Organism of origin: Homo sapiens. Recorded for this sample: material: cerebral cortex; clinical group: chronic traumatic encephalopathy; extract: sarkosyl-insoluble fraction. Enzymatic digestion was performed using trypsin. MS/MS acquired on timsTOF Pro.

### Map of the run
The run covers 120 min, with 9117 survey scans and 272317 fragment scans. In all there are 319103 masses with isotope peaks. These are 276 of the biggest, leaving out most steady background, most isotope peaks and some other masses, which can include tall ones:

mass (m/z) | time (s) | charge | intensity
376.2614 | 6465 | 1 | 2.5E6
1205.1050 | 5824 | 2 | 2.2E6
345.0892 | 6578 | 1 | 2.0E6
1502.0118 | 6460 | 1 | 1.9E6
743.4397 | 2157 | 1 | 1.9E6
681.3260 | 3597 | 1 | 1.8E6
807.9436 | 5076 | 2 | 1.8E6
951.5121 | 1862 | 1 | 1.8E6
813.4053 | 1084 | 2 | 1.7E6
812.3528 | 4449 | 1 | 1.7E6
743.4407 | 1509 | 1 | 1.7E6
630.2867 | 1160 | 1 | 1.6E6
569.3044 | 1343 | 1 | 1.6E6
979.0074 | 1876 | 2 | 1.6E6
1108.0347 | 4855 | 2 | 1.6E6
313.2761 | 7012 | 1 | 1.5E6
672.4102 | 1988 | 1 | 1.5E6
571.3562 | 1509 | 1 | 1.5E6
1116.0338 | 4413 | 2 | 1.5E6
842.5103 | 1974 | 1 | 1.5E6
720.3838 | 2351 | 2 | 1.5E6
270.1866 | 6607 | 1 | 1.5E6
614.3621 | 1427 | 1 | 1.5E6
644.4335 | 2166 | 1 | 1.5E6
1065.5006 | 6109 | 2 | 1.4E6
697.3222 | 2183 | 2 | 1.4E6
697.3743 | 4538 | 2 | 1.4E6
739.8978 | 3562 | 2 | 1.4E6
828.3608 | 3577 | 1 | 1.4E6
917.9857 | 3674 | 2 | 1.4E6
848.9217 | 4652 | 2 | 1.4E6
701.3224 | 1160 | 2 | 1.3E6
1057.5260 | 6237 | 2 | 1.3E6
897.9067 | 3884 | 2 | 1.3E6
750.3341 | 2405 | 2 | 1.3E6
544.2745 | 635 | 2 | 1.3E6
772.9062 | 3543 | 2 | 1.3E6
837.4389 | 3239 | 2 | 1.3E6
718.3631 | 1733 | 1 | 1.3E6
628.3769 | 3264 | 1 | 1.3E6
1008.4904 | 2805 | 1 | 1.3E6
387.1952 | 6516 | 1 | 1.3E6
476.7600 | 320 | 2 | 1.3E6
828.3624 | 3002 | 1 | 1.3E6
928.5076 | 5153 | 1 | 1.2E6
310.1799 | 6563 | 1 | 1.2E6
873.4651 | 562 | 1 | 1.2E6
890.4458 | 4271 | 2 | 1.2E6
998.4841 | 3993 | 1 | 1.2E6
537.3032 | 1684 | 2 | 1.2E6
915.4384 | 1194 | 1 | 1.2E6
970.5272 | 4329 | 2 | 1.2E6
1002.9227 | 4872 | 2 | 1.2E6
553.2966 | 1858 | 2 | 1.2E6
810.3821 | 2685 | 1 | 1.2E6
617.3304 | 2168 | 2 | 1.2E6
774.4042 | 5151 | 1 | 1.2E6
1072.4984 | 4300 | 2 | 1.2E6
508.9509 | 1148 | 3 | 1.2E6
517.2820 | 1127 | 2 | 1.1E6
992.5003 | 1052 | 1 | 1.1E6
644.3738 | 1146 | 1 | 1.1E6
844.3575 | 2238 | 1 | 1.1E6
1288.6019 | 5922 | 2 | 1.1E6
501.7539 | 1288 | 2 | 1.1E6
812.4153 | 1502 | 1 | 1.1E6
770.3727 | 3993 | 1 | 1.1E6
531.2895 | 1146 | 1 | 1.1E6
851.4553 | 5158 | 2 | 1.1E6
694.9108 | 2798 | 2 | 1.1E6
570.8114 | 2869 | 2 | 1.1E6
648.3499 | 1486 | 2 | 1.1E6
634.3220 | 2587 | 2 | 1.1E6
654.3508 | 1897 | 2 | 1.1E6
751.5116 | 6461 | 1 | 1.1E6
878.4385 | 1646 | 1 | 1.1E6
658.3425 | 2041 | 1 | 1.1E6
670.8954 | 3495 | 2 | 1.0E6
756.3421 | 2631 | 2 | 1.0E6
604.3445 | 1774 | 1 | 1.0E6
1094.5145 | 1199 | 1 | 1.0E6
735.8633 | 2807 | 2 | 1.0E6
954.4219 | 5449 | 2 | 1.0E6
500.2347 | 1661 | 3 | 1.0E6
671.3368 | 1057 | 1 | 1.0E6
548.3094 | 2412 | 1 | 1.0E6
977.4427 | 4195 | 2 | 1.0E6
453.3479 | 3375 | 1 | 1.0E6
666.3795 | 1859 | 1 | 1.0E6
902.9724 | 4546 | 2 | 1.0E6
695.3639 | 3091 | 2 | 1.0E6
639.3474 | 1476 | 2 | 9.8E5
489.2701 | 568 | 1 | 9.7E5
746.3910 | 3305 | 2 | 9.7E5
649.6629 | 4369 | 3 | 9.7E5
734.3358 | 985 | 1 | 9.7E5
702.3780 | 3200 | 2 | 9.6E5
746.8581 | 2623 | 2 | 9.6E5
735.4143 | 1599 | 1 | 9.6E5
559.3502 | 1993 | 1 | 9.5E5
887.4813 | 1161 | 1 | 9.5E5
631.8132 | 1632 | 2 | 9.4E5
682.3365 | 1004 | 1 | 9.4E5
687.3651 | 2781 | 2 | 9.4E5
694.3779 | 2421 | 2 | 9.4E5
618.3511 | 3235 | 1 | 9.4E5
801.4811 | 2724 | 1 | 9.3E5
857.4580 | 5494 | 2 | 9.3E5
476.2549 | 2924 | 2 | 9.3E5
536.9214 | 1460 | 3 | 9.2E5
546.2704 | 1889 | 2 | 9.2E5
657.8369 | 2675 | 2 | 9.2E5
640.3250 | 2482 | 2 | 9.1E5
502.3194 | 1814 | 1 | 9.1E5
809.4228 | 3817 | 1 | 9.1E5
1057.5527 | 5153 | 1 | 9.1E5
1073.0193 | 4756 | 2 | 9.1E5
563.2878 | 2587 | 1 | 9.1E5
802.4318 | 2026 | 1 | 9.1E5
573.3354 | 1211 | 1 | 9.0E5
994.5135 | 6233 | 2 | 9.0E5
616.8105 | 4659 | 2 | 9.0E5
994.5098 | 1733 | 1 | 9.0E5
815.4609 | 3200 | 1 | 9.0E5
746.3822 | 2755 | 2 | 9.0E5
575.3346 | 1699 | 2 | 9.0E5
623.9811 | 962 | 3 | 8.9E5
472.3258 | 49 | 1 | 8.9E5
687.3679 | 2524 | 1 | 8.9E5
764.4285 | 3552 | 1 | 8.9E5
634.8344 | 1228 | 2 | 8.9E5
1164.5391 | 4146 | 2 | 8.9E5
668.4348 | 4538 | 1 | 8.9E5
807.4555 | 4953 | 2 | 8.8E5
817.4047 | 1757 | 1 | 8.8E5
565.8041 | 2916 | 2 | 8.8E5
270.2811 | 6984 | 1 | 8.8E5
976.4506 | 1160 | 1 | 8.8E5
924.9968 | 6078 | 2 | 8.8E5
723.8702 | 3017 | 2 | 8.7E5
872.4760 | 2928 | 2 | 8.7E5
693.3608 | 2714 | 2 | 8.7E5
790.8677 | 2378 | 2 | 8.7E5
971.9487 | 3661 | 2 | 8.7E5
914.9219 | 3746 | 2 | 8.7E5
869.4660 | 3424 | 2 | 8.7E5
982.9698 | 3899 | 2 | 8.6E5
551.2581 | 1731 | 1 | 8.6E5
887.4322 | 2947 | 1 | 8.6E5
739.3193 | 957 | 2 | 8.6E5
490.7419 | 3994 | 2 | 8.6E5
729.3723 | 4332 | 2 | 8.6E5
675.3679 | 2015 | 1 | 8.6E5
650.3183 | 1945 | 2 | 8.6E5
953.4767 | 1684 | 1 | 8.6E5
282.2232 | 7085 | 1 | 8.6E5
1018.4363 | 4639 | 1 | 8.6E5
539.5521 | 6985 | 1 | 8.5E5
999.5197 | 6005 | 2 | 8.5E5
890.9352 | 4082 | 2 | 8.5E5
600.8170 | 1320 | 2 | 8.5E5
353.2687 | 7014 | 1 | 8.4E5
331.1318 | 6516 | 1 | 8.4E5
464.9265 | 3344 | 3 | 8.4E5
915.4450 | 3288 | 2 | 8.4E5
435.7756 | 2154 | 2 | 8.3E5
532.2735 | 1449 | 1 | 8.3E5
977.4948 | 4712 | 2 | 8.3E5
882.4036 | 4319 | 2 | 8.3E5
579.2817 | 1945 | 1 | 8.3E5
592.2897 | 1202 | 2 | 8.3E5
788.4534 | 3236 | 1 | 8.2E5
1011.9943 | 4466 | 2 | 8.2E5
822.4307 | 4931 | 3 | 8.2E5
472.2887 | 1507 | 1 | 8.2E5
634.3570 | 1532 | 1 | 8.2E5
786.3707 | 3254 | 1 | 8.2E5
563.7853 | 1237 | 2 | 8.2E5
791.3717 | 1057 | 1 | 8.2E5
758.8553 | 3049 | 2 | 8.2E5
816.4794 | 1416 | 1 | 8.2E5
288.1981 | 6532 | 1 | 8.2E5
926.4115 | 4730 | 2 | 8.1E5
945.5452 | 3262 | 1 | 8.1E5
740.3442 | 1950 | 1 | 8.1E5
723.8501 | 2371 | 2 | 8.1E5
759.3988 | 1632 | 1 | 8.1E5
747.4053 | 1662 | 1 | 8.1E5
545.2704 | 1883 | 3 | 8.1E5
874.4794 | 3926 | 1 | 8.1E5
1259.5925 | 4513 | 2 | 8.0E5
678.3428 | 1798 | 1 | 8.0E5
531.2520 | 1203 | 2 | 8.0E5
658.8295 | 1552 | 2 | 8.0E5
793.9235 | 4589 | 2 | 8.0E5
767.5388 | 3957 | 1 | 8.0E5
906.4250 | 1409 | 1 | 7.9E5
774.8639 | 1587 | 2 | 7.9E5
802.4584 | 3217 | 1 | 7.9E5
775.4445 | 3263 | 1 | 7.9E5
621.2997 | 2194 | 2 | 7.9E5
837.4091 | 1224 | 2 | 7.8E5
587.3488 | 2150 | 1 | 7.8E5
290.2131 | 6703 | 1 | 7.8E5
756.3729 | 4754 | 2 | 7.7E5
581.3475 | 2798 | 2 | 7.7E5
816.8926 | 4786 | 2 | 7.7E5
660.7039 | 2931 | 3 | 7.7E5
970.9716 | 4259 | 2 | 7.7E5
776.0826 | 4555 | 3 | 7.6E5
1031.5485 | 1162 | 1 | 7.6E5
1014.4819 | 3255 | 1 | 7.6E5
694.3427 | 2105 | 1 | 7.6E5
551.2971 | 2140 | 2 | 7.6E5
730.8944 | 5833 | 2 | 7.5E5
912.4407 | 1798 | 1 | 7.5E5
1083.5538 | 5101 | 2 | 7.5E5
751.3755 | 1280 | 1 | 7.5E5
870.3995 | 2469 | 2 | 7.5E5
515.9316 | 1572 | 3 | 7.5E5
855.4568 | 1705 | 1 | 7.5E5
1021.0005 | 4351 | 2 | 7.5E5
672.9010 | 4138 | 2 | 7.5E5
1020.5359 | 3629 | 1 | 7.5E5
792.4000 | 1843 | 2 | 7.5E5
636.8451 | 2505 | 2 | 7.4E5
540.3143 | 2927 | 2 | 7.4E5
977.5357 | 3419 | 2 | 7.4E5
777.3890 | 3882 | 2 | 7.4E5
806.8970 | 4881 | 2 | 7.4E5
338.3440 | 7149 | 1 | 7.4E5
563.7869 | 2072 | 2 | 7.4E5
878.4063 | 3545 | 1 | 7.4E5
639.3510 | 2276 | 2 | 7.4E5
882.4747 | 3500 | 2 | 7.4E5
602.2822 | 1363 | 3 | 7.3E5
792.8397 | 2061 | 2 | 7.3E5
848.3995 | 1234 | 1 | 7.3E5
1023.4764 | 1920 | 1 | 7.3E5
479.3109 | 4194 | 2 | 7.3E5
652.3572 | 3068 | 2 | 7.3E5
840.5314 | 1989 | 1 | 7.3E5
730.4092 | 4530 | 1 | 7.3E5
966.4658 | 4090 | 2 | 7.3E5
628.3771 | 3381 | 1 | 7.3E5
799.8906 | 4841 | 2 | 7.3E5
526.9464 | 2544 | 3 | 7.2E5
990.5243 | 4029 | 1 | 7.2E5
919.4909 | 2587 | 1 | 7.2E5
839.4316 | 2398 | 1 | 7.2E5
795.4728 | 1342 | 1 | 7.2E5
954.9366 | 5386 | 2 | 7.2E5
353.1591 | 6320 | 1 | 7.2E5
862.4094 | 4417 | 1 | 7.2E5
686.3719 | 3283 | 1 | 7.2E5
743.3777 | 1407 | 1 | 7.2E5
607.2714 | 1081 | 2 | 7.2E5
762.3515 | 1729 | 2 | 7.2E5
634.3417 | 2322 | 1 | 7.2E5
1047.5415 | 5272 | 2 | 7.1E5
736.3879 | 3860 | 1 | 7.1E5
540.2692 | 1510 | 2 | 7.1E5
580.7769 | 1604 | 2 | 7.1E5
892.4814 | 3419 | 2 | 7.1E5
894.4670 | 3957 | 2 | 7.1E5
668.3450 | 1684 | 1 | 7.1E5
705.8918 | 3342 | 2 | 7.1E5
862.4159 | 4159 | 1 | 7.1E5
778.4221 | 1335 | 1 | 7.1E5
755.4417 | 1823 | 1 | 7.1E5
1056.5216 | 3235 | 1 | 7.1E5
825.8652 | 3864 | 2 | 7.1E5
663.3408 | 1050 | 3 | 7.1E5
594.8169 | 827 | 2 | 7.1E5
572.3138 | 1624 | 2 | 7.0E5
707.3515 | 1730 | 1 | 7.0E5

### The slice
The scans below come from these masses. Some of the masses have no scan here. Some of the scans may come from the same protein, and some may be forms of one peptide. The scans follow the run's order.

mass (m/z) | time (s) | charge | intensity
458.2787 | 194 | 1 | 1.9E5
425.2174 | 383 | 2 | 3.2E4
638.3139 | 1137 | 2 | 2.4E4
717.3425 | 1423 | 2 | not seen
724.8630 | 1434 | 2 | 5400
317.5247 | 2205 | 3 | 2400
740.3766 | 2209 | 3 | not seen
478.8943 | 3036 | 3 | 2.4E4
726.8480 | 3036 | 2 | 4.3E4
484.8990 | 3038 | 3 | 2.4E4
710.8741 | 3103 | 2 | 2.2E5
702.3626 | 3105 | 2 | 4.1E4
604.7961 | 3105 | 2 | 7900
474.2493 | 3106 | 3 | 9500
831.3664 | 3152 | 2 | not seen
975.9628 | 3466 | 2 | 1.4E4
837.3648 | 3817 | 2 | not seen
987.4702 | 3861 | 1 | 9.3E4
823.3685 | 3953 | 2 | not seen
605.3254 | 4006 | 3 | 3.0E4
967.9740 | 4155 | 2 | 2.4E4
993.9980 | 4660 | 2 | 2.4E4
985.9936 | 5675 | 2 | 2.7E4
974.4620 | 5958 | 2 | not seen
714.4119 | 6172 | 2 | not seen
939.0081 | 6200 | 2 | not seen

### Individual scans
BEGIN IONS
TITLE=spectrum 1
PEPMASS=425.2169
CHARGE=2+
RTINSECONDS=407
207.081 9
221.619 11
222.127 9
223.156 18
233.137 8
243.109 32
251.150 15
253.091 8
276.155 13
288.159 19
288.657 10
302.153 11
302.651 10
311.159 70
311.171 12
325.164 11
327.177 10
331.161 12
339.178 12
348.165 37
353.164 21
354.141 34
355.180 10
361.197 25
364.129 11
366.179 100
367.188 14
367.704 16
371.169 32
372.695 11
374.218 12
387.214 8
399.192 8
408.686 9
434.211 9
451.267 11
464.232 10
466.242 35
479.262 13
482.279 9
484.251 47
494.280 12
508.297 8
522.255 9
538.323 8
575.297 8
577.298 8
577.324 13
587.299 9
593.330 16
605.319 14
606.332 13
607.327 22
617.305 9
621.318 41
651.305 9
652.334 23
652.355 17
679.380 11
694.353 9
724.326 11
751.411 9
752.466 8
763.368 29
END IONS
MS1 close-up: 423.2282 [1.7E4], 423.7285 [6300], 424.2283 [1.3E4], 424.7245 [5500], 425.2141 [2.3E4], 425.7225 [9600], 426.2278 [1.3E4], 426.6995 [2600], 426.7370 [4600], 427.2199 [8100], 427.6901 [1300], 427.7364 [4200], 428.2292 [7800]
Rank 1: DLHIQSH
Assignment confidence: high, 99%
Annotation:
* 223.16 = internal LH-CO
* 243.11 = y(2)
* 251.15 = internal LH
* 302.15 = y(5)-H2O^2
* 302.65 = y(5)-NH3^2
* 311.16 = y(5)^2
* 348.17 = b(3)-H2O
* 353.16 = y(3)-H2O
* 354.14 = y(3)-NH3
* 366.18 = b(3)
* 367.70 = y(6)^2
* 371.17 = y(3)
* 451.27 = a(4)
* 466.24 = y(4)-H2O
* 479.26 = b(4)
* 484.25 = y(4)
* 607.33 = b(5)
* 621.32 = y(5)
* 694.35 = b(6)

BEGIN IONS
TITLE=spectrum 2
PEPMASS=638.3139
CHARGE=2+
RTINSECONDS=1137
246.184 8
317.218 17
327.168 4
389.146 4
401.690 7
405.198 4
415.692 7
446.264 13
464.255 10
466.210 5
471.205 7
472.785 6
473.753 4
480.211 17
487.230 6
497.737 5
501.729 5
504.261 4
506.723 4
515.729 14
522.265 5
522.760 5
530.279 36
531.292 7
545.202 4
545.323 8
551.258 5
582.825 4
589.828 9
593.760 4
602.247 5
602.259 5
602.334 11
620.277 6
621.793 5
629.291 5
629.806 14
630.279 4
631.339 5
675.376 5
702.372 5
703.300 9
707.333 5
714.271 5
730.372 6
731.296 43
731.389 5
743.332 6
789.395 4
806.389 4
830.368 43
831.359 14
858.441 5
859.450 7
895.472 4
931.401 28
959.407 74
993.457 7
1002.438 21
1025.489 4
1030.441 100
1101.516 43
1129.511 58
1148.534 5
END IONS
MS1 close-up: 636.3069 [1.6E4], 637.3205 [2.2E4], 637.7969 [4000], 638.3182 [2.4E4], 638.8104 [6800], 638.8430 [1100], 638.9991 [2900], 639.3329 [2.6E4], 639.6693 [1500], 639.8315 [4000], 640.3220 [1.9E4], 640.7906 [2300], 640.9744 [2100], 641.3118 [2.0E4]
Rank 1: SENRDEVEAVK
Assignment confidence: high, 99%
Annotation:
* 246.18 = y(2)
* 317.22 = y(3)
* 415.69 = b(7)^2
* 446.26 = y(4)
* 464.26 = y(8)-H2O^2
* 471.21 = b(8)-H2O^2
* 480.21 = b(8)^2
* 487.23 = b(4)
* 506.72 = b(9)-H2O^2
* 515.73 = b(9)^2
* 530.28 = y(9)^2
* 545.32 = y(5)
* 602.25 = b(5)
* 629.81 = p-NH3^2
* 703.30 = a(6)
* 714.27 = b(6)-NH3
* 731.30 = b(6)
* 789.40 = y(7)
* 830.37 = b(7)
* 959.41 = b(8)
* 1030.44 = b(9)
* 1101.52 = a(10)
* 1129.51 = b(10)

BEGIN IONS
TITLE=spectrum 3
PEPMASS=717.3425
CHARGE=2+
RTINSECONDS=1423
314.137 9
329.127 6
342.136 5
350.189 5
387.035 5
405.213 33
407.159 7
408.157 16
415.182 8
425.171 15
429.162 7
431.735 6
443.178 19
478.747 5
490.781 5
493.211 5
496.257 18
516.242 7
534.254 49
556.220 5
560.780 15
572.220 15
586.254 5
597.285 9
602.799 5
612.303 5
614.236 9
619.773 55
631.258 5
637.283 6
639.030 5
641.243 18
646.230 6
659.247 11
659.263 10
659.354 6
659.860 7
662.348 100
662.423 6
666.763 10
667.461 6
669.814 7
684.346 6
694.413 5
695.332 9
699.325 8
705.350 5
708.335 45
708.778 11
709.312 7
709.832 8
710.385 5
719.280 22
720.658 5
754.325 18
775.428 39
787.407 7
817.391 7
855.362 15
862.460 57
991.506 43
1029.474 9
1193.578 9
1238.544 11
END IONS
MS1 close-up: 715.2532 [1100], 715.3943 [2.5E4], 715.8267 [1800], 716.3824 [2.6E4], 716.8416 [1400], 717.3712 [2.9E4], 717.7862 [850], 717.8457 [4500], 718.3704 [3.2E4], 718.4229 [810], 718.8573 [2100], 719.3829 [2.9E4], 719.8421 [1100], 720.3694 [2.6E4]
Rank 1: [-18.0106]-ETTEESIKETER
Assignment confidence: medium, 70%
Annotation:
* 314.14 = b(3)
* 405.21 = y(3)
* 415.18 = a(4)
* 425.17 = b(4)-H2O
* 431.74 = y(7)^2
* 443.18 = b(4)
* 496.26 = y(8)^2
* 516.24 = y(4)-H2O
* 534.25 = y(4)
* 560.78 = y(9)^2
* 572.22 = b(5)
* 631.26 = a(6)
* 641.24 = b(6)-H2O
* 659.25 = b(6)
* 662.35 = y(5)
* 708.34 = p-H2O^2
* 754.33 = b(7)-H2O
* 775.43 = y(6)
* 862.46 = y(7)
* 991.51 = y(8)
* 1029.47 = b(9)

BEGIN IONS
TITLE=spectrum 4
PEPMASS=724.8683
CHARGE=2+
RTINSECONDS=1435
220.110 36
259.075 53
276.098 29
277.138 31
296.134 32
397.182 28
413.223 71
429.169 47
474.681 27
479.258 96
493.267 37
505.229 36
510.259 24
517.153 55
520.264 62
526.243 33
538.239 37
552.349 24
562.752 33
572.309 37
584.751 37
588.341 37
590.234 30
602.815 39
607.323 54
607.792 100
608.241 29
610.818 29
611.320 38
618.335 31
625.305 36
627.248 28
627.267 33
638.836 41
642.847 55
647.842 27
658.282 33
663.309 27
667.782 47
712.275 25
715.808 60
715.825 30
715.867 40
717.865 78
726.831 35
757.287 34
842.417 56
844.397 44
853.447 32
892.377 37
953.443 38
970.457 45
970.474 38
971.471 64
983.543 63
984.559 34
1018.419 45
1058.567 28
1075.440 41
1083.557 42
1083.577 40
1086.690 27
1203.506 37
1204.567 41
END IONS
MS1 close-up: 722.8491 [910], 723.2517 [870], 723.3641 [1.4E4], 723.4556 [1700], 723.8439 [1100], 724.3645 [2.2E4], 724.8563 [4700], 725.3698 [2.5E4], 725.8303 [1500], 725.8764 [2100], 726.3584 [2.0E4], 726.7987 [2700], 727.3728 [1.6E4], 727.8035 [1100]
Compared with scan 1, the neutral mass is about 599.30 Da heavier. Shared peaks include scan 1's b(4) and b(5). Moved by the same mass, divided by the ion's charge: that scan's y(2) to 842.42 (y(7) here), y(3) to 970.47 (y(8) here), y(4) to 1083.56 (y(9) here), y(5)^2 to 610.82 (y(10)^2 here).
Rank 1: DLHIQSHISENR
Assignment confidence: fairly high, 90%
Annotation:
* 479.26 = b(4)
* 607.32 = b(5)
* 610.82 = y(10)^2
* 611.32 = y(10)^2 13C
* 715.87 = p-H2O^2
* 842.42 = y(7)
* 953.44 = y(8)-NH3
* 970.47 = y(8)
* 1083.56 = y(9)

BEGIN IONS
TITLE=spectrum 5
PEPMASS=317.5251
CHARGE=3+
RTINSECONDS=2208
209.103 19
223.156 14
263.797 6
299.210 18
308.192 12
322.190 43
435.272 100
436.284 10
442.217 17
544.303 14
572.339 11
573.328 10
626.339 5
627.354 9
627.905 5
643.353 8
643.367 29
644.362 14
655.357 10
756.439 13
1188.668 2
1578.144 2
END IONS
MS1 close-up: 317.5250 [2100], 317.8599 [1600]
Rank 1: PPLAHIFR
Assignment confidence: high, 99%
Annotation:
* 209.10 = internal AH
* 308.19 = b(3)
* 322.19 = y(2)
* 435.27 = y(3)
* 572.34 = y(4)
* 626.34 = y(5)-NH3
* 643.37 = y(5)
* 756.44 = y(6)

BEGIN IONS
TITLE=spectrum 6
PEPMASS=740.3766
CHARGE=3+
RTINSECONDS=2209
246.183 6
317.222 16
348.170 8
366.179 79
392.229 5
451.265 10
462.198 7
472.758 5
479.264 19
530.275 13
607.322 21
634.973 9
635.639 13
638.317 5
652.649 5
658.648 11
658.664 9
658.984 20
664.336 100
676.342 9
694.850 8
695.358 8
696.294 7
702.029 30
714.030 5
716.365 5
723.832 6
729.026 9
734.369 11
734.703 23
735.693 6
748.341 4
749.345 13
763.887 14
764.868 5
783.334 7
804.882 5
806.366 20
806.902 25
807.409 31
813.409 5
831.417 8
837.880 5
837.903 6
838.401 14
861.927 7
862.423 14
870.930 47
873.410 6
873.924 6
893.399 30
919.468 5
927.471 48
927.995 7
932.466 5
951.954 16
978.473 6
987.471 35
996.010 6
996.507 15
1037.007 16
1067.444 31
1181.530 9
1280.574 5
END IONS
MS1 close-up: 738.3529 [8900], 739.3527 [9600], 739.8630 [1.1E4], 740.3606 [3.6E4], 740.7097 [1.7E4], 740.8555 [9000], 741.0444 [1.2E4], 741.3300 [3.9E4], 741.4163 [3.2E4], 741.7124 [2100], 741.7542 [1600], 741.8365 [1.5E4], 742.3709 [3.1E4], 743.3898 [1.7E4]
Compared with scan 4, the neutral mass is about 770.39 Da heavier. Recurring here: that scan's b(4) and b(5). Moved by the same mass, divided by the ion's charge: that scan's y(10)^2 to 996.01 (y(17)^2 here).
Rank 1: DLHIQSHISENRDEVEAVK
Assignment confidence: high, 99%
Annotation:
* 246.18 = y(2)
* 317.22 = y(3)
* 348.17 = b(3)-H2O
* 366.18 = b(3)
* 451.27 = a(4)
* 472.76 = b(8)^2
* 479.26 = b(4)
* 530.28 = y(9)^2
* 607.32 = b(5)
* 638.32 = y(11)^2
* 664.34 = y(17)^3
* 676.34 = b(6)-H2O
* 694.85 = y(12)^2
* 702.03 = y(18)^3
* 734.37 = p-H2O^3
* 734.70 = p-NH3^3
* 764.87 = b(13)-NH3^2
* 806.90 = y(14)^2
* 807.41 = y(14)^2 13C
* 813.41 = b(7)-H2O
* 831.42 = b(7)
* 837.90 = b(14)^2
* 861.93 = y(15)-H2O^2
* 862.42 = y(15)-NH3^2
* 870.93 = y(15)^2
* 927.47 = y(16)^2
* 951.95 = b(16)^2
* 978.47 = b(17)-H2O^2
* 987.47 = b(17)^2
* 996.01 = y(17)^2
* 1037.01 = b(18)^2

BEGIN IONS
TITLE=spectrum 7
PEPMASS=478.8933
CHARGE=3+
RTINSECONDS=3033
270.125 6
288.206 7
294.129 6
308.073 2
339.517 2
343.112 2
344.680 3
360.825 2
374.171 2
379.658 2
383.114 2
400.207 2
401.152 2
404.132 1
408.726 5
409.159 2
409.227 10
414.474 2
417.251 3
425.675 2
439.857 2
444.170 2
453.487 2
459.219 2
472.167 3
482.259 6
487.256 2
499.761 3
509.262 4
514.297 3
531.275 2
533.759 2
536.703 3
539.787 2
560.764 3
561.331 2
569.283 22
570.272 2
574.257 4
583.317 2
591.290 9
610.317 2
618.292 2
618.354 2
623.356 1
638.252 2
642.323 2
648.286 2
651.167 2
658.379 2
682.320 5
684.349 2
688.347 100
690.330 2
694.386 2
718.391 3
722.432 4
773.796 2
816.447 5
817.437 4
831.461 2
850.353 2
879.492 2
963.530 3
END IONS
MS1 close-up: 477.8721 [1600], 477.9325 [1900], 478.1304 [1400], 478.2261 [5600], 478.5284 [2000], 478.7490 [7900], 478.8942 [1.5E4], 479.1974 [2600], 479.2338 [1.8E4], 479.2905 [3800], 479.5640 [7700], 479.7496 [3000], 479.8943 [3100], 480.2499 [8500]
Rank 1: [-18.0106]-EWC[+71.0371]FKPC[+71.0371]EIR
Assignment confidence: medium, 70%
Annotation:
* 270.13 = a(2)
* 288.21 = y(2)
* 344.68 = y(5)^2
* 374.17 = b(5)^2
* 400.21 = y(6)-NH3^2
* 401.15 = internal PC[+71.0371]E
* 408.73 = y(6)^2
* 417.25 = y(3)
* 444.17 = a(3)
* 472.17 = b(3)
* 482.26 = y(7)^2
* 560.76 = y(8)-NH3^2
* 569.28 = y(8)^2
* 574.26 = y(4)-NH3
* 591.29 = y(4)
* 688.35 = y(5)
* 816.45 = y(6)
* 963.53 = y(7)

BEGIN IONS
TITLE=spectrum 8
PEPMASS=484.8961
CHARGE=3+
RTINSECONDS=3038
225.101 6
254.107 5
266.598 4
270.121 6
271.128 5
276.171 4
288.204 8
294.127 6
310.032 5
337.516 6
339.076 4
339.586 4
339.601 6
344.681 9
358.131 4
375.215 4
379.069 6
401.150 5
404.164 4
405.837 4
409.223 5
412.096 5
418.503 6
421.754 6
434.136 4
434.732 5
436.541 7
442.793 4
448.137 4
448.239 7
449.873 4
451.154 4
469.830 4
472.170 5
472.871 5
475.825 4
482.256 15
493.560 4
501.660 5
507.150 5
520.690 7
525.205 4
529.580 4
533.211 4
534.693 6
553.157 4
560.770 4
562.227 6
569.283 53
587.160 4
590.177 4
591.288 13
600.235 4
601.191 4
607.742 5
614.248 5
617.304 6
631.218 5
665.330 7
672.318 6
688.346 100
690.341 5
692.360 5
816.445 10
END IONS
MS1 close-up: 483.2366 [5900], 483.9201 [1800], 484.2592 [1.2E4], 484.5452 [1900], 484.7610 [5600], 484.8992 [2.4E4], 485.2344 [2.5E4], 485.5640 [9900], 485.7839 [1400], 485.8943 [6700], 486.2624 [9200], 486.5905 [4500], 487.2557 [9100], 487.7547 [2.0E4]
Rank 1: EWC[+71.0371]FKPC[+71.0371]EIR
Assignment confidence: high, 99%
Annotation:
* 276.17 = internal FK
* 288.20 = y(2)
* 344.68 = y(5)^2
* 401.15 = internal PC[+71.0371]E
* 472.17 = b(3)-H2O
* 482.26 = y(7)^2
* 560.77 = y(8)-NH3^2
* 569.28 = y(8)^2
* 591.29 = y(4)
* 688.35 = y(5)
* 816.45 = y(6)

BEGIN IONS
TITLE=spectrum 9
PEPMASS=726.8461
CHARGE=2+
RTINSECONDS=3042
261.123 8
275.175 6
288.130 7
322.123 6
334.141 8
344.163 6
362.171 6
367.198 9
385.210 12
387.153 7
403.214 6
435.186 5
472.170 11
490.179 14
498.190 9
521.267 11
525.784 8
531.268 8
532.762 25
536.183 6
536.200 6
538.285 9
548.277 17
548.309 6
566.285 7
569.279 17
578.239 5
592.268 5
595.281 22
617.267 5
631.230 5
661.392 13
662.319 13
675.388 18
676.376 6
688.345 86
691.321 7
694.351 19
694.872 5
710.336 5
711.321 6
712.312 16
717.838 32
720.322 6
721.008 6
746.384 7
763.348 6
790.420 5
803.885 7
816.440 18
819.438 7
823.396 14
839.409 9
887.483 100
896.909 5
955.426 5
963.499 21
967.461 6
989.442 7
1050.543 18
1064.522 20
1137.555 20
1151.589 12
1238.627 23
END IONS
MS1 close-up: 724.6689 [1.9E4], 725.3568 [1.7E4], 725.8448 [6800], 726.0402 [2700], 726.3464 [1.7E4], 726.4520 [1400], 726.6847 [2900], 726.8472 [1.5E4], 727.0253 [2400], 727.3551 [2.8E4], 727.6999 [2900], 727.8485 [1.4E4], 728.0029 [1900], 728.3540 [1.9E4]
Same neutral mass as scan 8, at another charge and at about the same time. Shared peaks include that scan's y(5), y(6) and y(8)^2.
Rank 1: EWC[+71.0371]FKPC[+71.0371]EIR
Assignment confidence: high, 99%
Annotation:
* 288.13 = a(2)
* 472.17 = b(3)-H2O
* 490.18 = b(3)
* 569.28 = y(8)^2
* 662.32 = y(9)^2
* 688.35 = y(5)
* 717.84 = p-H2O^2
* 816.44 = y(6)
* 963.50 = y(7)
* 1137.56 = y(8)

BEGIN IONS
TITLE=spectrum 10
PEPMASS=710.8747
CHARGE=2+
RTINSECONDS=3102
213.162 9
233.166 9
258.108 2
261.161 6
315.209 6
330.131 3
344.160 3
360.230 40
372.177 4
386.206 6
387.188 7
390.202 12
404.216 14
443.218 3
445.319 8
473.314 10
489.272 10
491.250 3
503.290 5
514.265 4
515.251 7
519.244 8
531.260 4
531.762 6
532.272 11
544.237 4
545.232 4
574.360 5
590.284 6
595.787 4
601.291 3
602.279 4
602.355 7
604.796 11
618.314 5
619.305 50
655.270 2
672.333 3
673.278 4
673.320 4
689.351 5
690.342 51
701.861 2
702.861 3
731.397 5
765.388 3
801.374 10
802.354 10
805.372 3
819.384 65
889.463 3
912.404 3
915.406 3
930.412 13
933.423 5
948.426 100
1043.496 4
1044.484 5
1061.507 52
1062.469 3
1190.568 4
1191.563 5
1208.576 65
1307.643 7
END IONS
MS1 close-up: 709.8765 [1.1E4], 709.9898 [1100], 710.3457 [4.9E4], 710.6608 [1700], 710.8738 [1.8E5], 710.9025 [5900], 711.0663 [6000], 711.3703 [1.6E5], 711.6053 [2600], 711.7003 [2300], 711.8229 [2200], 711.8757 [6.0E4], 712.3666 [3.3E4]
Rank 1: IVFLEEASQQEK
Assignment confidence: high, 99%
Annotation:
* 213.16 = b(2)
* 233.17 = internal FL-CO
* 258.11 = internal QE
* 261.16 = internal FL
* 330.13 = internal EEA
* 360.23 = b(3)
* 372.18 = internal LEE
* 386.21 = y(3)-H2O
* 387.19 = y(3)-NH3
* 390.20 = internal FLE
* 404.22 = y(3)
* 445.32 = a(4)
* 473.31 = b(4)
* 489.27 = internal VFLE
* 514.27 = y(4)-H2O
* 515.25 = y(4)-NH3
* 519.24 = internal FLEE
* 531.26 = y(9)^2
* 532.27 = y(4)
* 574.36 = a(5)
* 595.79 = y(10)-H2O^2
* 601.29 = y(5)-H2O
* 602.28 = y(5)-NH3
* 602.36 = b(5)
* 604.80 = y(10)^2
* 619.31 = y(5)
* 672.33 = y(6)-H2O
* 673.32 = y(6)-NH3
* 690.34 = y(6)
* 701.86 = p-H2O^2
* 731.40 = b(6)
* 801.37 = y(7)-H2O
* 802.35 = y(7)-NH3
* 819.38 = y(7)
* 889.46 = b(8)
* 930.41 = y(8)-H2O
* 948.43 = y(8)
* 1043.50 = y(9)-H2O
* 1044.48 = y(9)-NH3
* 1061.51 = y(9)
* 1190.57 = y(10)-H2O
* 1191.56 = y(10)-NH3
* 1208.58 = y(10)
* 1307.64 = y(11)

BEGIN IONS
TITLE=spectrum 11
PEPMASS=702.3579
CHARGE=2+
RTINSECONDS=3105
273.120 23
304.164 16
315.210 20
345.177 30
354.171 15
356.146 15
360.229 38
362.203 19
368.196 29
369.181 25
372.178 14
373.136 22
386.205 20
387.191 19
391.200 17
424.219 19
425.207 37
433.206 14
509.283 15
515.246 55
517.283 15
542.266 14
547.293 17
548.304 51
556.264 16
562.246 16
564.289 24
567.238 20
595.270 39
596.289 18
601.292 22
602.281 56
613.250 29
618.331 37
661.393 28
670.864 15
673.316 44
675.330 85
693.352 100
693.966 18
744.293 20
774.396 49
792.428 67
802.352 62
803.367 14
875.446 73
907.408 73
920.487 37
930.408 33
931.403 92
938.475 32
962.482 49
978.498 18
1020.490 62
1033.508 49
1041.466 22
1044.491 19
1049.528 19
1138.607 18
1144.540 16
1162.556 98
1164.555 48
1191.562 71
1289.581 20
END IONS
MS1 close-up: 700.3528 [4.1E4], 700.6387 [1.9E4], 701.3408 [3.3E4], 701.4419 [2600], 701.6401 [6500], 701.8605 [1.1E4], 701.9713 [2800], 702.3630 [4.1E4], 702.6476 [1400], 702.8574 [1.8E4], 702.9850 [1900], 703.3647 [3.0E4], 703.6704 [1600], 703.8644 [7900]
Rank 1: IVFLEEASQ[-17.0265]QEK
Assignment confidence: low, 45%
Competing matches: IVFLEEASQQ[-17.0265]EK, very low, 25%
Same sequence; the site is what is uncertain.
Annotation for the first candidate:
* 360.23 = b(3)
* 372.18 = internal LEE
* 386.21 = y(3)-H2O
* 387.19 = y(3)-NH3
* 515.25 = y(4)
* 596.29 = y(10)^2
* 602.28 = y(5)
* 673.32 = y(6)
* 693.35 = p-H2O^2
* 802.35 = y(7)
* 931.40 = y(8)
* 1044.49 = y(9)
* 1191.56 = y(10)

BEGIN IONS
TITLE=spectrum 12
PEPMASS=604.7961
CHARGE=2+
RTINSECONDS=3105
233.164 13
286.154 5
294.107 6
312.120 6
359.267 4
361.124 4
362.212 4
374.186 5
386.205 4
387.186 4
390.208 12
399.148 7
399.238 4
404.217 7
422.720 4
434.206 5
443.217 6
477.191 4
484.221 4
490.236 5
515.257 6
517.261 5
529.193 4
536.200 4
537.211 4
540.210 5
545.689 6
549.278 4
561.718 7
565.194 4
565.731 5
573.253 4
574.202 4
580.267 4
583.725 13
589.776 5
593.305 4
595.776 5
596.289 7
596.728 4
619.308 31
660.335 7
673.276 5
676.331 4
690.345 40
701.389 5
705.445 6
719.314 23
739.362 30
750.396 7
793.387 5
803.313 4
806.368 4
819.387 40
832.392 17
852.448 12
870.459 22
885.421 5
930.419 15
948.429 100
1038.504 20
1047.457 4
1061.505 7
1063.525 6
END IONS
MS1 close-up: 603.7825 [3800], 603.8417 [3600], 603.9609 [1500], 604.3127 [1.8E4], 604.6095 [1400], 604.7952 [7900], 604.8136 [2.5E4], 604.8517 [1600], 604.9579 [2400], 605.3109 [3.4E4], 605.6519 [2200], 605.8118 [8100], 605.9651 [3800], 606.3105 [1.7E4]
Against scan 10, the neutral mass is about 212.16 Da lighter. Recurring here: that scan's y(3), y(5), y(6), y(7), y(8) and y(9). Shifted by that mass: scan 10's b(5) to 390.21 (b(3) here).
Rank 1: FLEEASQQEK
Assignment confidence: high, 99%
Annotation:
* 233.16 = a(2)
* 362.21 = a(3)
* 386.21 = y(3)-H2O
* 387.19 = y(3)-NH3
* 390.21 = b(3)
* 404.22 = y(3)
* 443.22 = internal LEEA
* 515.26 = y(4)-NH3
* 596.29 = p-NH3^2
* 619.31 = y(5)
* 690.35 = y(6)
* 819.39 = y(7)
* 930.42 = y(8)-H2O
* 948.43 = y(8)
* 1061.51 = y(9)

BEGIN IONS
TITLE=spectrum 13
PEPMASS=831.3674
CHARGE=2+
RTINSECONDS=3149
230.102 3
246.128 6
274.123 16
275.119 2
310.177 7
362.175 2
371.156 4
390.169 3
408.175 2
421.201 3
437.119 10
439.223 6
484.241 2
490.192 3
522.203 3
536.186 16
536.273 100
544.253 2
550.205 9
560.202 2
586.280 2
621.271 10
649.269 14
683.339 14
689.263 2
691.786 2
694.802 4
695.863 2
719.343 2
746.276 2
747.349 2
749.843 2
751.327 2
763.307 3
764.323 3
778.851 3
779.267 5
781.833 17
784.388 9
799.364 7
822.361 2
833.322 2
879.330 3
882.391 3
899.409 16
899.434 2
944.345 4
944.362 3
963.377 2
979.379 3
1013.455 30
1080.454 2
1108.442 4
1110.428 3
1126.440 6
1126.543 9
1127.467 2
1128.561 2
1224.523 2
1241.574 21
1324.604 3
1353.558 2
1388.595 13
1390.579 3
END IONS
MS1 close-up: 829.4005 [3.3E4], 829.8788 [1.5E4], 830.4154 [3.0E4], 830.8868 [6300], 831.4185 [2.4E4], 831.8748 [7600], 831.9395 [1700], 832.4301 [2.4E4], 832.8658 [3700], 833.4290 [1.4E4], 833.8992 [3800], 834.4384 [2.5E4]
Rank 1: VC[+71.0371]M[+15.9949]DLNDTFPEYK
Assignment confidence: high, 99%
Annotation:
* 246.13 = a(2)
* 274.12 = b(2)
* 310.18 = y(2)
* 390.17 = internal PEY
* 421.20 = y(3)-H2O
* 437.12 = internal C[+71.0371]M[+15.9949]D
* 439.22 = y(3)
* 536.19 = b(4)
* 536.27 = y(4)
* 621.27 = a(5)
* 649.27 = b(5)
* 683.34 = y(5)
* 694.80 = y(11)^2
* 746.28 = b(6)-NH3
* 763.31 = b(6)
* 781.83 = y(12)^2
* 784.39 = y(6)
* 799.36 = p-CH4SO^2
* 822.36 = p-H2O^2
* 882.39 = y(7)-NH3
* 899.41 = y(7)
* 979.38 = b(8)
* 1013.46 = y(8)
* 1108.44 = b(9)-H2O
* 1126.44 = b(9)
* 1126.54 = y(9)
* 1224.52 = y(10)-NH3
* 1241.57 = y(10)
* 1324.60 = y(11)-CH4SO
* 1388.60 = y(11)

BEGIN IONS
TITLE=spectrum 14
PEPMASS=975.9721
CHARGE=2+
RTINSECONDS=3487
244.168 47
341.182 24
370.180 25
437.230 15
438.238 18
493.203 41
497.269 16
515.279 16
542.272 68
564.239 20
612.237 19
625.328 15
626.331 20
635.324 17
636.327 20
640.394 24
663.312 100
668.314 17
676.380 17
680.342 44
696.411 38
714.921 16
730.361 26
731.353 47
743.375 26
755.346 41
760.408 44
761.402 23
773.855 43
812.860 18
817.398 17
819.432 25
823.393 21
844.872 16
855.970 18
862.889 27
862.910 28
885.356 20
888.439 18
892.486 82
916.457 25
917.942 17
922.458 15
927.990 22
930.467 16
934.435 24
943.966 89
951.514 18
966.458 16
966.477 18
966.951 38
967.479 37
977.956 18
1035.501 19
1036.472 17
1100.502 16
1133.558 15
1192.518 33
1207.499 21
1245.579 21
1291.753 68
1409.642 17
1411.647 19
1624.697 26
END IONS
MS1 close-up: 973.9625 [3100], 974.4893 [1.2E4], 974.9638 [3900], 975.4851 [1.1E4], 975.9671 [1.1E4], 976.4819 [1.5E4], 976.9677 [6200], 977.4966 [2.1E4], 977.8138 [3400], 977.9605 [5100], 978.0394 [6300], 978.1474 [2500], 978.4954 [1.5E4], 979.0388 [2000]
Rank 1: GTFVHSTWTC[+71.0371]PM[+15.9949]EVLR
Assignment confidence: fairly high, 90%
Annotation:
* 542.27 = b(5)
* 730.36 = b(7)
* 743.38 = y(6)-NH3
* 760.41 = y(6)
* 773.86 = y(12)^2
* 823.39 = y(13)^2
* 934.44 = y(7)
* 943.97 = p-CH4SO^2
* 966.95 = p-H2O^2
* 1035.50 = y(8)
* 1409.64 = y(11)

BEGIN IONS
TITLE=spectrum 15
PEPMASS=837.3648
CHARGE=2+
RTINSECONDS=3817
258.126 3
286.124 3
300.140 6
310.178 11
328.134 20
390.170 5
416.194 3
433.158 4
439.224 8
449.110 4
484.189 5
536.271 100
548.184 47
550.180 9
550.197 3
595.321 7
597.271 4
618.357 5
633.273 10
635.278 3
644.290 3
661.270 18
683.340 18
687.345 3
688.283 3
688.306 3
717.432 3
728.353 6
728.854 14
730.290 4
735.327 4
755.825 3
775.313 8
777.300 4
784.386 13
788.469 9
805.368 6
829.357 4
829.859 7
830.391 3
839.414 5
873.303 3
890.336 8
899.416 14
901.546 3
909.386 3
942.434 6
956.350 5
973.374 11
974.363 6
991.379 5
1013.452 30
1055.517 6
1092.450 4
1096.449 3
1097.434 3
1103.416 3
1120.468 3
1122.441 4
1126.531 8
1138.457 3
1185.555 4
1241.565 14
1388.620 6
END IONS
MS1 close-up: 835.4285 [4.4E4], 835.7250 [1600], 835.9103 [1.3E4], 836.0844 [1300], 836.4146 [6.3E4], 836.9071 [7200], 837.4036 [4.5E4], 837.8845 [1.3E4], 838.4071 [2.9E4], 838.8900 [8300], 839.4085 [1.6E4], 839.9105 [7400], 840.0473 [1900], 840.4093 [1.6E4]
Compared with scan 13, the neutral mass is about 11.99 Da heavier. The peaks in common include scan 13's y(3), y(4), y(5), y(6), y(7), y(8), y(9) and y(10). Moved by the same mass: that scan's b(4) to 548.18, b(5) to 661.27, b(6) to 775.31, b(8) to 991.38, b(9) to 1138.46.
Rank 1: [+27.9949]-VC[+71.0371]MDLNDTFPEYK
Assignment confidence: fairly high, 90%
Annotation:
* 310.18 = y(2)
* 433.16 = b(3)
* 439.22 = y(3)
* 536.27 = y(4)
* 548.18 = b(4)
* 633.27 = a(5)
* 661.27 = b(5)
* 683.34 = y(5)
* 775.31 = b(6)
* 784.39 = y(6)
* 873.30 = b(7)-NH3
* 890.34 = b(7)
* 899.42 = y(7)
* 973.37 = b(8)-H2O
* 974.36 = b(8)-NH3
* 991.38 = b(8)
* 1013.45 = y(8)
* 1126.53 = y(9)
* 1138.46 = b(9)
* 1241.57 = y(10)

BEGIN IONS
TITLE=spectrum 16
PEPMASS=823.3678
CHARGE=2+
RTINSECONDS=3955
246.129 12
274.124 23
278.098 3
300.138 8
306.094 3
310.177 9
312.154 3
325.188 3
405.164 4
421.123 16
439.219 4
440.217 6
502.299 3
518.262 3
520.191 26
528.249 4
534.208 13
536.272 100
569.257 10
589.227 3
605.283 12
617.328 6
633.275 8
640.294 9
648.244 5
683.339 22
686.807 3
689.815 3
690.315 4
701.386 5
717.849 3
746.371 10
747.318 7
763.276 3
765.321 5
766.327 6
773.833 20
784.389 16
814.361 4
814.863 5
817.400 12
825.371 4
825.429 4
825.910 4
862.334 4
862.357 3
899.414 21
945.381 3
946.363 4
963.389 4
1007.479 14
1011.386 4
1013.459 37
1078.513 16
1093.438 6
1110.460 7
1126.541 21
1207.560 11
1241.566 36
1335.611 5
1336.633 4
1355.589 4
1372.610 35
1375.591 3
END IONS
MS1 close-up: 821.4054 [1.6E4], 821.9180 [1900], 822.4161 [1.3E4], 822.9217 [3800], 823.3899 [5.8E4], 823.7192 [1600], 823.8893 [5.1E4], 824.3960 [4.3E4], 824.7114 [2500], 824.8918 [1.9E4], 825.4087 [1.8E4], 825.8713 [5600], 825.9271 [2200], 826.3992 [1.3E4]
Against scan 13, this peptide measures about 16.00 Da lighter. Shared peaks include scan 13's y(3), y(4), y(5), y(6), y(7), y(8), y(9) and y(10). Moved by the same mass: that scan's b(4) to 520.19, b(5) to 633.28, b(6) to 747.32, b(8) to 963.39, b(9) to 1110.46.
Rank 1: VC[+71.0371]MDLNDTFPEYK
Assignment confidence: high, 99%
Annotation:
* 246.13 = a(2)
* 274.12 = b(2)
* 278.10 = internal C[+71.0371]M-CO
* 306.09 = internal C[+71.0371]M
* 310.18 = y(2)
* 405.16 = b(3)
* 421.12 = internal C[+71.0371]MD
* 439.22 = y(3)
* 518.26 = y(4)-H2O
* 520.19 = b(4)
* 534.21 = internal C[+71.0371]MDL
* 536.27 = y(4)
* 605.28 = a(5)
* 633.28 = b(5)
* 683.34 = y(5)
* 686.81 = y(11)^2
* 747.32 = b(6)
* 765.32 = y(12)-NH3^2
* 773.83 = y(12)^2
* 784.39 = y(6)
* 814.36 = p-H2O^2
* 814.86 = p-NH3^2
* 862.33 = b(7)
* 899.41 = y(7)
* 945.38 = b(8)-H2O
* 946.36 = b(8)-NH3
* 963.39 = b(8)
* 1013.46 = y(8)
* 1093.44 = b(9)-NH3
* 1110.46 = b(9)
* 1126.54 = y(9)
* 1241.57 = y(10)
* 1355.59 = y(11)-NH3
* 1372.61 = y(11)

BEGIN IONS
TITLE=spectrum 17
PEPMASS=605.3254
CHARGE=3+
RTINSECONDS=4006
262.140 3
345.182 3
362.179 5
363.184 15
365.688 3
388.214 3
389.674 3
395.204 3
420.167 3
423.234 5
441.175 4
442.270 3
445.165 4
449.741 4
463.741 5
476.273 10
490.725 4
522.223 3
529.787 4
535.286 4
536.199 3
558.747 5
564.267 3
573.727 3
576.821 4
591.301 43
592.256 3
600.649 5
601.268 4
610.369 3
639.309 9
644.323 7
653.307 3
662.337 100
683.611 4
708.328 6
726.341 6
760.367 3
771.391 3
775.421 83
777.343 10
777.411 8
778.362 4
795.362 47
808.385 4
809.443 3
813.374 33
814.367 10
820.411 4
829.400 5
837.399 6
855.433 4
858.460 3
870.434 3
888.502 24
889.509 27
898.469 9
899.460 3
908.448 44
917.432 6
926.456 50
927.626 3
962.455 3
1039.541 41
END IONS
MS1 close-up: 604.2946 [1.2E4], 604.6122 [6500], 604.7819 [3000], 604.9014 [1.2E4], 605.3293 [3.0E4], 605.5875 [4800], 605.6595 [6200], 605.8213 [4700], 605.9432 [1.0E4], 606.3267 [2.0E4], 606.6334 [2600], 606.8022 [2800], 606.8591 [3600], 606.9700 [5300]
Rank 1: ATIHTDSSLLLADITDK
Assignment confidence: high, 99%
Annotation:
* 262.14 = y(2)
* 345.18 = y(3)-H2O
* 363.18 = y(3)
* 388.21 = y(7)^2
* 423.23 = b(4)
* 441.18 = internal HTDS
* 476.27 = y(4)
* 576.82 = b(11)^2
* 591.30 = y(5)
* 639.31 = b(6)
* 644.32 = y(6)-H2O
* 662.34 = y(6)
* 708.33 = b(7)-H2O
* 726.34 = b(7)
* 775.42 = y(7)
* 795.36 = b(8)-H2O
* 813.37 = b(8)
* 888.50 = y(8)
* 889.51 = y(8) 13C
* 898.47 = a(9)
* 908.45 = b(9)-H2O
* 926.46 = b(9)
* 1039.54 = b(10)

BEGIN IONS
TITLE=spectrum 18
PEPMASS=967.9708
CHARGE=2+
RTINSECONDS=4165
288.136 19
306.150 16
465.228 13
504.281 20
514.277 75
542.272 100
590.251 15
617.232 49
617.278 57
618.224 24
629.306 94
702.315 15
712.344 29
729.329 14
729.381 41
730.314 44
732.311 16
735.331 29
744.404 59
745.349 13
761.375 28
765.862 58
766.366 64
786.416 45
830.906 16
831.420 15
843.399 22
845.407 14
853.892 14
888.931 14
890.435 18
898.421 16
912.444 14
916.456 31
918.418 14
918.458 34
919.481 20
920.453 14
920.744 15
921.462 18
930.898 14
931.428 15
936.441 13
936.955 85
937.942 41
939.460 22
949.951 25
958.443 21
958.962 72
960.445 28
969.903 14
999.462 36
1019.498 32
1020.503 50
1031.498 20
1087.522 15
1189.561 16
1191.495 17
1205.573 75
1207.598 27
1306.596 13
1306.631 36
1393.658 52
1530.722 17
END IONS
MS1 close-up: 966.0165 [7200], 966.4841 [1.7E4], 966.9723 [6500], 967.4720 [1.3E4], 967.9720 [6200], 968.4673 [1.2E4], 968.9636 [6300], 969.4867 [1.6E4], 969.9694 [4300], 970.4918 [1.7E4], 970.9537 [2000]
Compared with scan 14, this peptide measures about 16.00 Da lighter. The peaks in common include that scan's b(5). Shifted by that mass, divided by the ion's charge: that scan's y(6) to 744.40, y(8) to 1019.50, y(11) to 1393.66, y(12)^2 to 765.86.
Rank 1: GTFVHSTWTC[+71.0371]PMEVLR
Assignment confidence: high, 99%
Annotation:
* 288.14 = b(3)-H2O
* 306.15 = b(3)
* 514.28 = a(5)
* 542.27 = b(5)
* 629.31 = b(6)
* 712.34 = b(7)-H2O
* 744.40 = y(6)
* 765.86 = y(12)^2
* 766.37 = y(12)^2 13C
* 888.93 = y(14)^2
* 898.42 = b(8)-H2O
* 918.46 = y(7)
* 939.46 = y(15)^2
* 958.96 = p-H2O^2
* 999.46 = b(9)-H2O
* 1019.50 = y(8)
* 1205.57 = y(9)
* 1306.63 = y(10)
* 1393.66 = y(11)
* 1530.72 = y(12)

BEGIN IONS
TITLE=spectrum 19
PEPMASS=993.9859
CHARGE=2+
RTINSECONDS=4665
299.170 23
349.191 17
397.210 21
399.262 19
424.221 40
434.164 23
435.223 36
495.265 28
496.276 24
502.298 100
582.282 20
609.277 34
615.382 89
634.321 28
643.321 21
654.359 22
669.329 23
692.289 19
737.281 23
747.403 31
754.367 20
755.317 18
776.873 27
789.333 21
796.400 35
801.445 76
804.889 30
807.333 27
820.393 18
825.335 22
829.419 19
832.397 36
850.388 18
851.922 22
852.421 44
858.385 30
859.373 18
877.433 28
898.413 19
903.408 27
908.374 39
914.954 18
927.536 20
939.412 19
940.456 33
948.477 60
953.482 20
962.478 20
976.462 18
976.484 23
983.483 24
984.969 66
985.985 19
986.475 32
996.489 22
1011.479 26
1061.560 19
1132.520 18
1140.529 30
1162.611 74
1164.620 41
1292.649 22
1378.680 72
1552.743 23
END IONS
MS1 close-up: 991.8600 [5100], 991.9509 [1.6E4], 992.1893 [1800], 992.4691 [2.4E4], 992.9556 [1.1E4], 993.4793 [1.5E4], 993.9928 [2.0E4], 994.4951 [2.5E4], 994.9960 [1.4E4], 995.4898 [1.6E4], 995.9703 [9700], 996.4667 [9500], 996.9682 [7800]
Rank 1: FSLSC[+71.0371]SETLM[+15.9949]GELGNIAK
Assignment confidence: high, 99%
Annotation:
* 299.17 = internal NIA
* 435.22 = b(4)
* 502.30 = y(5)
* 609.28 = b(5)
* 615.38 = y(6)
* 776.87 = y(14)^2
* 801.45 = y(8)
* 807.33 = b(7)-H2O
* 820.39 = y(15)^2
* 825.34 = b(7)
* 908.37 = b(8)-H2O
* 948.48 = y(9)
* 984.97 = p-H2O^2
* 1061.56 = y(10)
* 1162.61 = y(11)
* 1378.68 = y(13)
* 1552.74 = y(14)

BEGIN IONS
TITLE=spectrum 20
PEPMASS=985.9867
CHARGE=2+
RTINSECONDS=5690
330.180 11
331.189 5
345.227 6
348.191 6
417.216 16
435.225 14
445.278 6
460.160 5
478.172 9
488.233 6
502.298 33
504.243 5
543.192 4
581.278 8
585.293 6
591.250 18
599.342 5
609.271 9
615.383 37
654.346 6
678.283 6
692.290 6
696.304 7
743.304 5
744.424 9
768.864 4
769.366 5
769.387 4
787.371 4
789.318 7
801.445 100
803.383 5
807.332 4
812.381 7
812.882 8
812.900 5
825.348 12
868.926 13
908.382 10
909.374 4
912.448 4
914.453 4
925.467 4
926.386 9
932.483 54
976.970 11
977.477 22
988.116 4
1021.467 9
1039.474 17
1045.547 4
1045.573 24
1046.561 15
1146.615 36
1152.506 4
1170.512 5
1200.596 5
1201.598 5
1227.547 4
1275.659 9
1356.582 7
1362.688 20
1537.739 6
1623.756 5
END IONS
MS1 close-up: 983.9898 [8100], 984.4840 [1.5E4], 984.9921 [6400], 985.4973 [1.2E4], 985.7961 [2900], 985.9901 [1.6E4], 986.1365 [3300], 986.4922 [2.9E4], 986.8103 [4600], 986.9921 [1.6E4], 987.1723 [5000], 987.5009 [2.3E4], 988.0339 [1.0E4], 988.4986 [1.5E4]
Against scan 19, the neutral mass is about 16.00 Da lighter. The peaks in common include scan 19's b(4), b(5), b(7), y(5), y(6) and y(8). Moved by the same mass, divided by the ion's charge: scan 19's y(9) to 932.48, y(10) to 1045.57, y(11) to 1146.62, y(13) to 1362.69, y(14)^2 to 768.86.
Rank 1: FSLSC[+71.0371]SETLMGELGNIAK
Assignment confidence: high, 99%
Annotation:
* 330.18 = b(3)-H2O
* 348.19 = b(3)
* 417.22 = b(4)-H2O
* 435.23 = b(4)
* 445.28 = y(4)
* 502.30 = y(5)
* 581.28 = a(5)
* 591.25 = b(5)-H2O
* 609.27 = b(5)
* 615.38 = y(6)
* 678.28 = b(6)-H2O
* 696.30 = b(6)
* 744.42 = y(7)
* 768.86 = y(14)^2
* 769.37 = y(14)^2 13C
* 801.45 = y(8)
* 803.38 = y(15)-H2O^2
* 807.33 = b(7)-H2O
* 812.38 = y(15)^2
* 812.88 = y(15)^2 13C
* 825.35 = b(7)
* 868.93 = y(16)^2
* 908.38 = b(8)-H2O
* 912.45 = y(17)^2
* 926.39 = b(8)
* 932.48 = y(9)
* 976.97 = p-H2O^2
* 977.48 = p-NH3^2
* 1021.47 = b(9)-H2O
* 1039.47 = b(9)
* 1045.57 = y(10)
* 1146.62 = y(11)
* 1152.51 = b(10)-H2O
* 1170.51 = b(10)
* 1227.55 = b(11)
* 1275.66 = y(12)
* 1356.58 = b(12)
* 1362.69 = y(13)
* 1623.76 = y(15)

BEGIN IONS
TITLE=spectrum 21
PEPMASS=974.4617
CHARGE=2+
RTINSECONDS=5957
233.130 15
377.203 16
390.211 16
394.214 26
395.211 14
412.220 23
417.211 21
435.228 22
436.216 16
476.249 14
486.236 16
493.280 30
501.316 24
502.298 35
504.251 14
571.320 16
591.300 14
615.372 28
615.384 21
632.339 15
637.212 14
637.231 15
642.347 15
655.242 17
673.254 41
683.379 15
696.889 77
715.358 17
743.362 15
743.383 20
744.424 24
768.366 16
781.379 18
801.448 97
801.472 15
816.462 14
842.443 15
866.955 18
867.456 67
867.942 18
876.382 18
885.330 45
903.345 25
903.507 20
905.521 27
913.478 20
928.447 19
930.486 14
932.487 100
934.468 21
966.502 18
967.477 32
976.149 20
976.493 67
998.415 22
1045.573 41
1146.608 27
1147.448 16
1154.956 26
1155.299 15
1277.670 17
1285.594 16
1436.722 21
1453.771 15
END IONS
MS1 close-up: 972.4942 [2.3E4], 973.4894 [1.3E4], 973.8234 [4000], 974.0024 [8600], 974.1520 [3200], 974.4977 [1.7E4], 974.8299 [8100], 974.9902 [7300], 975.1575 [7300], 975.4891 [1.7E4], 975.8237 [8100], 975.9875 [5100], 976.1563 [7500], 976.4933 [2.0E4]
Relative to scan 20, this peptide measures about 23.05 Da lighter. The peaks in common include that scan's b(4), y(5), y(6), y(7), y(8), y(9), y(10) and y(11). Moved by the same mass: that scan's b(6) to 673.25, b(8) to 903.35, b(10) to 1147.45.
Rank 1: FSLSC[+47.9847]SETLMGELGNIAK
Assignment confidence: fairly high, 85%
Annotation:
* 417.21 = b(4)-H2O
* 435.23 = b(4)
* 502.30 = y(5)
* 615.38 = y(6)
* 655.24 = b(6)-H2O
* 673.25 = b(6)
* 744.42 = y(7)
* 801.45 = y(8)
* 885.33 = b(8)-H2O
* 903.35 = b(8)
* 932.49 = y(9)
* 998.42 = b(9)-H2O
* 1045.57 = y(10)
* 1146.61 = y(11)
* 1147.45 = b(10)

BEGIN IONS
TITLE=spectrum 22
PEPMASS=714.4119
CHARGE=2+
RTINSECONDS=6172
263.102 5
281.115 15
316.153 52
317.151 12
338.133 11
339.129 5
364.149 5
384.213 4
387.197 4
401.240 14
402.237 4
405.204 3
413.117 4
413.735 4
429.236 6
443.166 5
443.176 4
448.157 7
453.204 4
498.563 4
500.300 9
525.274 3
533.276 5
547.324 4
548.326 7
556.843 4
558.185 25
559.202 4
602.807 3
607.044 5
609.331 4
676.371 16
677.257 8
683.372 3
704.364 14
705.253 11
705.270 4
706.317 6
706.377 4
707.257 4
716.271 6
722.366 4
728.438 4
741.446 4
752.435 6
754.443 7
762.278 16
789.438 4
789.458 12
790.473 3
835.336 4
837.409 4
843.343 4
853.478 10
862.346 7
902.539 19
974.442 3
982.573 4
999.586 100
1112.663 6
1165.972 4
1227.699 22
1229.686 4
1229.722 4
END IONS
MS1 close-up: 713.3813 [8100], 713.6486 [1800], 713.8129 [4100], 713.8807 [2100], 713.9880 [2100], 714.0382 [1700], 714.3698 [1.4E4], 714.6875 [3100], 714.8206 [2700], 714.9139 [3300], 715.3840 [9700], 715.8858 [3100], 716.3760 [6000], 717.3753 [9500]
Rank 1: SIDLPLLEWLTK
Assignment confidence: high, 99%
Annotation:
* 316.15 = b(3)
* 401.24 = a(4)
* 429.24 = b(4)
* 500.30 = y(8)^2
* 547.32 = y(4)
* 548.33 = y(9)-NH3^2
* 556.84 = y(9)^2
* 676.37 = y(5)
* 752.44 = internal PLLEWL
* 789.46 = y(6)
* 902.54 = y(7)
* 982.57 = y(8)-NH3
* 999.59 = y(8)
* 1112.66 = y(9)
* 1227.70 = y(10)

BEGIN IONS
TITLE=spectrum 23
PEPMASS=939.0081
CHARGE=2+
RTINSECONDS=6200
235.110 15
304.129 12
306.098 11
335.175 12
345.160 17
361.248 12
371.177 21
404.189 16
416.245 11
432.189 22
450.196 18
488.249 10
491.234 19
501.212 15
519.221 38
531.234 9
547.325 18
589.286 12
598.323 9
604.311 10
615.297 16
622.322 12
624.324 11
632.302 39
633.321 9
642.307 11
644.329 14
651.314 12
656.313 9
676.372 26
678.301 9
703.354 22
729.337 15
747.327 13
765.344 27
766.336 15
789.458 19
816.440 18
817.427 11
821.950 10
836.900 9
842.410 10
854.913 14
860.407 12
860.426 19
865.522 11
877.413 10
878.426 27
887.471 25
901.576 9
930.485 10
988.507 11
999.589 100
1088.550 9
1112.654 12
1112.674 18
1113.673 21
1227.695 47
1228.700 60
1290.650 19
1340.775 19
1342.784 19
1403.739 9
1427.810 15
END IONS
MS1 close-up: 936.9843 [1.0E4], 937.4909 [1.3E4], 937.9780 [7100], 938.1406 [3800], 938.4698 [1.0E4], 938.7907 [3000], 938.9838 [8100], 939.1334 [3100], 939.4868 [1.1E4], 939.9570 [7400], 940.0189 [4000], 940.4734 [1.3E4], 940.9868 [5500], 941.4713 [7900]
Against scan 22, this peptide measures about 449.19 Da heavier. Recurring here: scan 22's y(4), y(5), y(6), y(8), y(9) and y(10). Shifted by that mass: scan 22's b(3) to 765.34 (b(8) here), b(4) to 878.43 (b(9) here).
Rank 1: SFAGSSIDLPLLEWLTK
Assignment confidence: high, 99%
Annotation:
* 235.11 = b(2)
* 345.16 = b(4)-H2O
* 361.25 = y(3)
* 432.19 = b(5)-H2O
* 450.20 = b(5)
* 519.22 = b(6)-H2O
* 547.33 = y(4)
* 632.30 = b(7)-H2O
* 676.37 = y(5)
* 747.33 = b(8)-H2O
* 765.34 = b(8)
* 789.46 = y(6)
* 821.95 = y(15)^2
* 860.41 = b(9)-H2O
* 878.43 = b(9)
* 930.49 = p-NH3^2
* 999.59 = y(8)
* 1088.55 = b(11)
* 1112.67 = y(9)
* 1113.67 = y(9) 13C
* 1227.70 = y(10)
* 1228.70 = y(10) 13C
* 1340.78 = y(11)
* 1427.81 = y(12)

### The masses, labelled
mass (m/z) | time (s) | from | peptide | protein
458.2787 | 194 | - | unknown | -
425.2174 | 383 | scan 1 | DLHIQSH | GDA
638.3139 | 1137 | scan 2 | SENRDEVEAVK | GDA
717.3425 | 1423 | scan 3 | [-18.0106]-ETTEESIKETER (uncertain) | GDA, if the peptide is right
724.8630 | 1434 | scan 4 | DLHIQSHISENR | GDA
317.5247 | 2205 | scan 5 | PPLAHIFR | GDA
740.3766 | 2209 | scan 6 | DLHIQSHISENRDEVEAVK | GDA
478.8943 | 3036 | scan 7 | [-18.0106]-EWC[+71.0371]FKPC[+71.0371]EIR (uncertain) | GDA, if the peptide is right
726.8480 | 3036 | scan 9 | EWC[+71.0371]FKPC[+71.0371]EIR | GDA
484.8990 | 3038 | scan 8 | EWC[+71.0371]FKPC[+71.0371]EIR | GDA
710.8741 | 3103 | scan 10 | IVFLEEASQQEK | GDA
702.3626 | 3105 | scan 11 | IVFLEEASQ[-17.0265]QEK (only a guess) | GDA, if the peptide is right
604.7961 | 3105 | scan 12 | FLEEASQQEK | GDA
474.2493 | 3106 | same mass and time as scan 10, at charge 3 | IVFLEEASQQEK | GDA
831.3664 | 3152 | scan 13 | VC[+71.0371]M[+15.9949]DLNDTFPEYK | GDA
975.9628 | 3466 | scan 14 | GTFVHSTWTC[+71.0371]PM[+15.9949]EVLR | GDA
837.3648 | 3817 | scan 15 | [+27.9949]-VC[+71.0371]MDLNDTFPEYK | GDA
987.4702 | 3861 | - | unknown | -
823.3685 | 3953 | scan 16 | VC[+71.0371]MDLNDTFPEYK | GDA
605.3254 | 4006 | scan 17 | ATIHTDSSLLLADITDK | GDA
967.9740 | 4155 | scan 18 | GTFVHSTWTC[+71.0371]PMEVLR | GDA
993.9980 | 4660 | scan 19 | FSLSC[+71.0371]SETLM[+15.9949]GELGNIAK | GDA
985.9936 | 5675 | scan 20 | FSLSC[+71.0371]SETLMGELGNIAK | GDA
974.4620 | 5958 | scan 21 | FSLSC[+47.9847]SETLMGELGNIAK | GDA
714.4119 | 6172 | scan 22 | SIDLPLLEWLTK | GDA
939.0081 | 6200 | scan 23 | SFAGSSIDLPLLEWLTK | GDA

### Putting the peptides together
- Scans 1, 2, 4, 5, 6, 8, 9, 10, 12, 13, 14, 15, 16, 17, 18, 19, 20, 21, 22 and 23: 14 peptides of Guanine deaminase (GDA, Q9Y2T3). These scans cover residues 7-30, 42-53, 57-66, 89-105, 143-159, 169-181, 214-231 and 234-252 of its 454 residues. Scans 3, 7 and 11 may belong here too.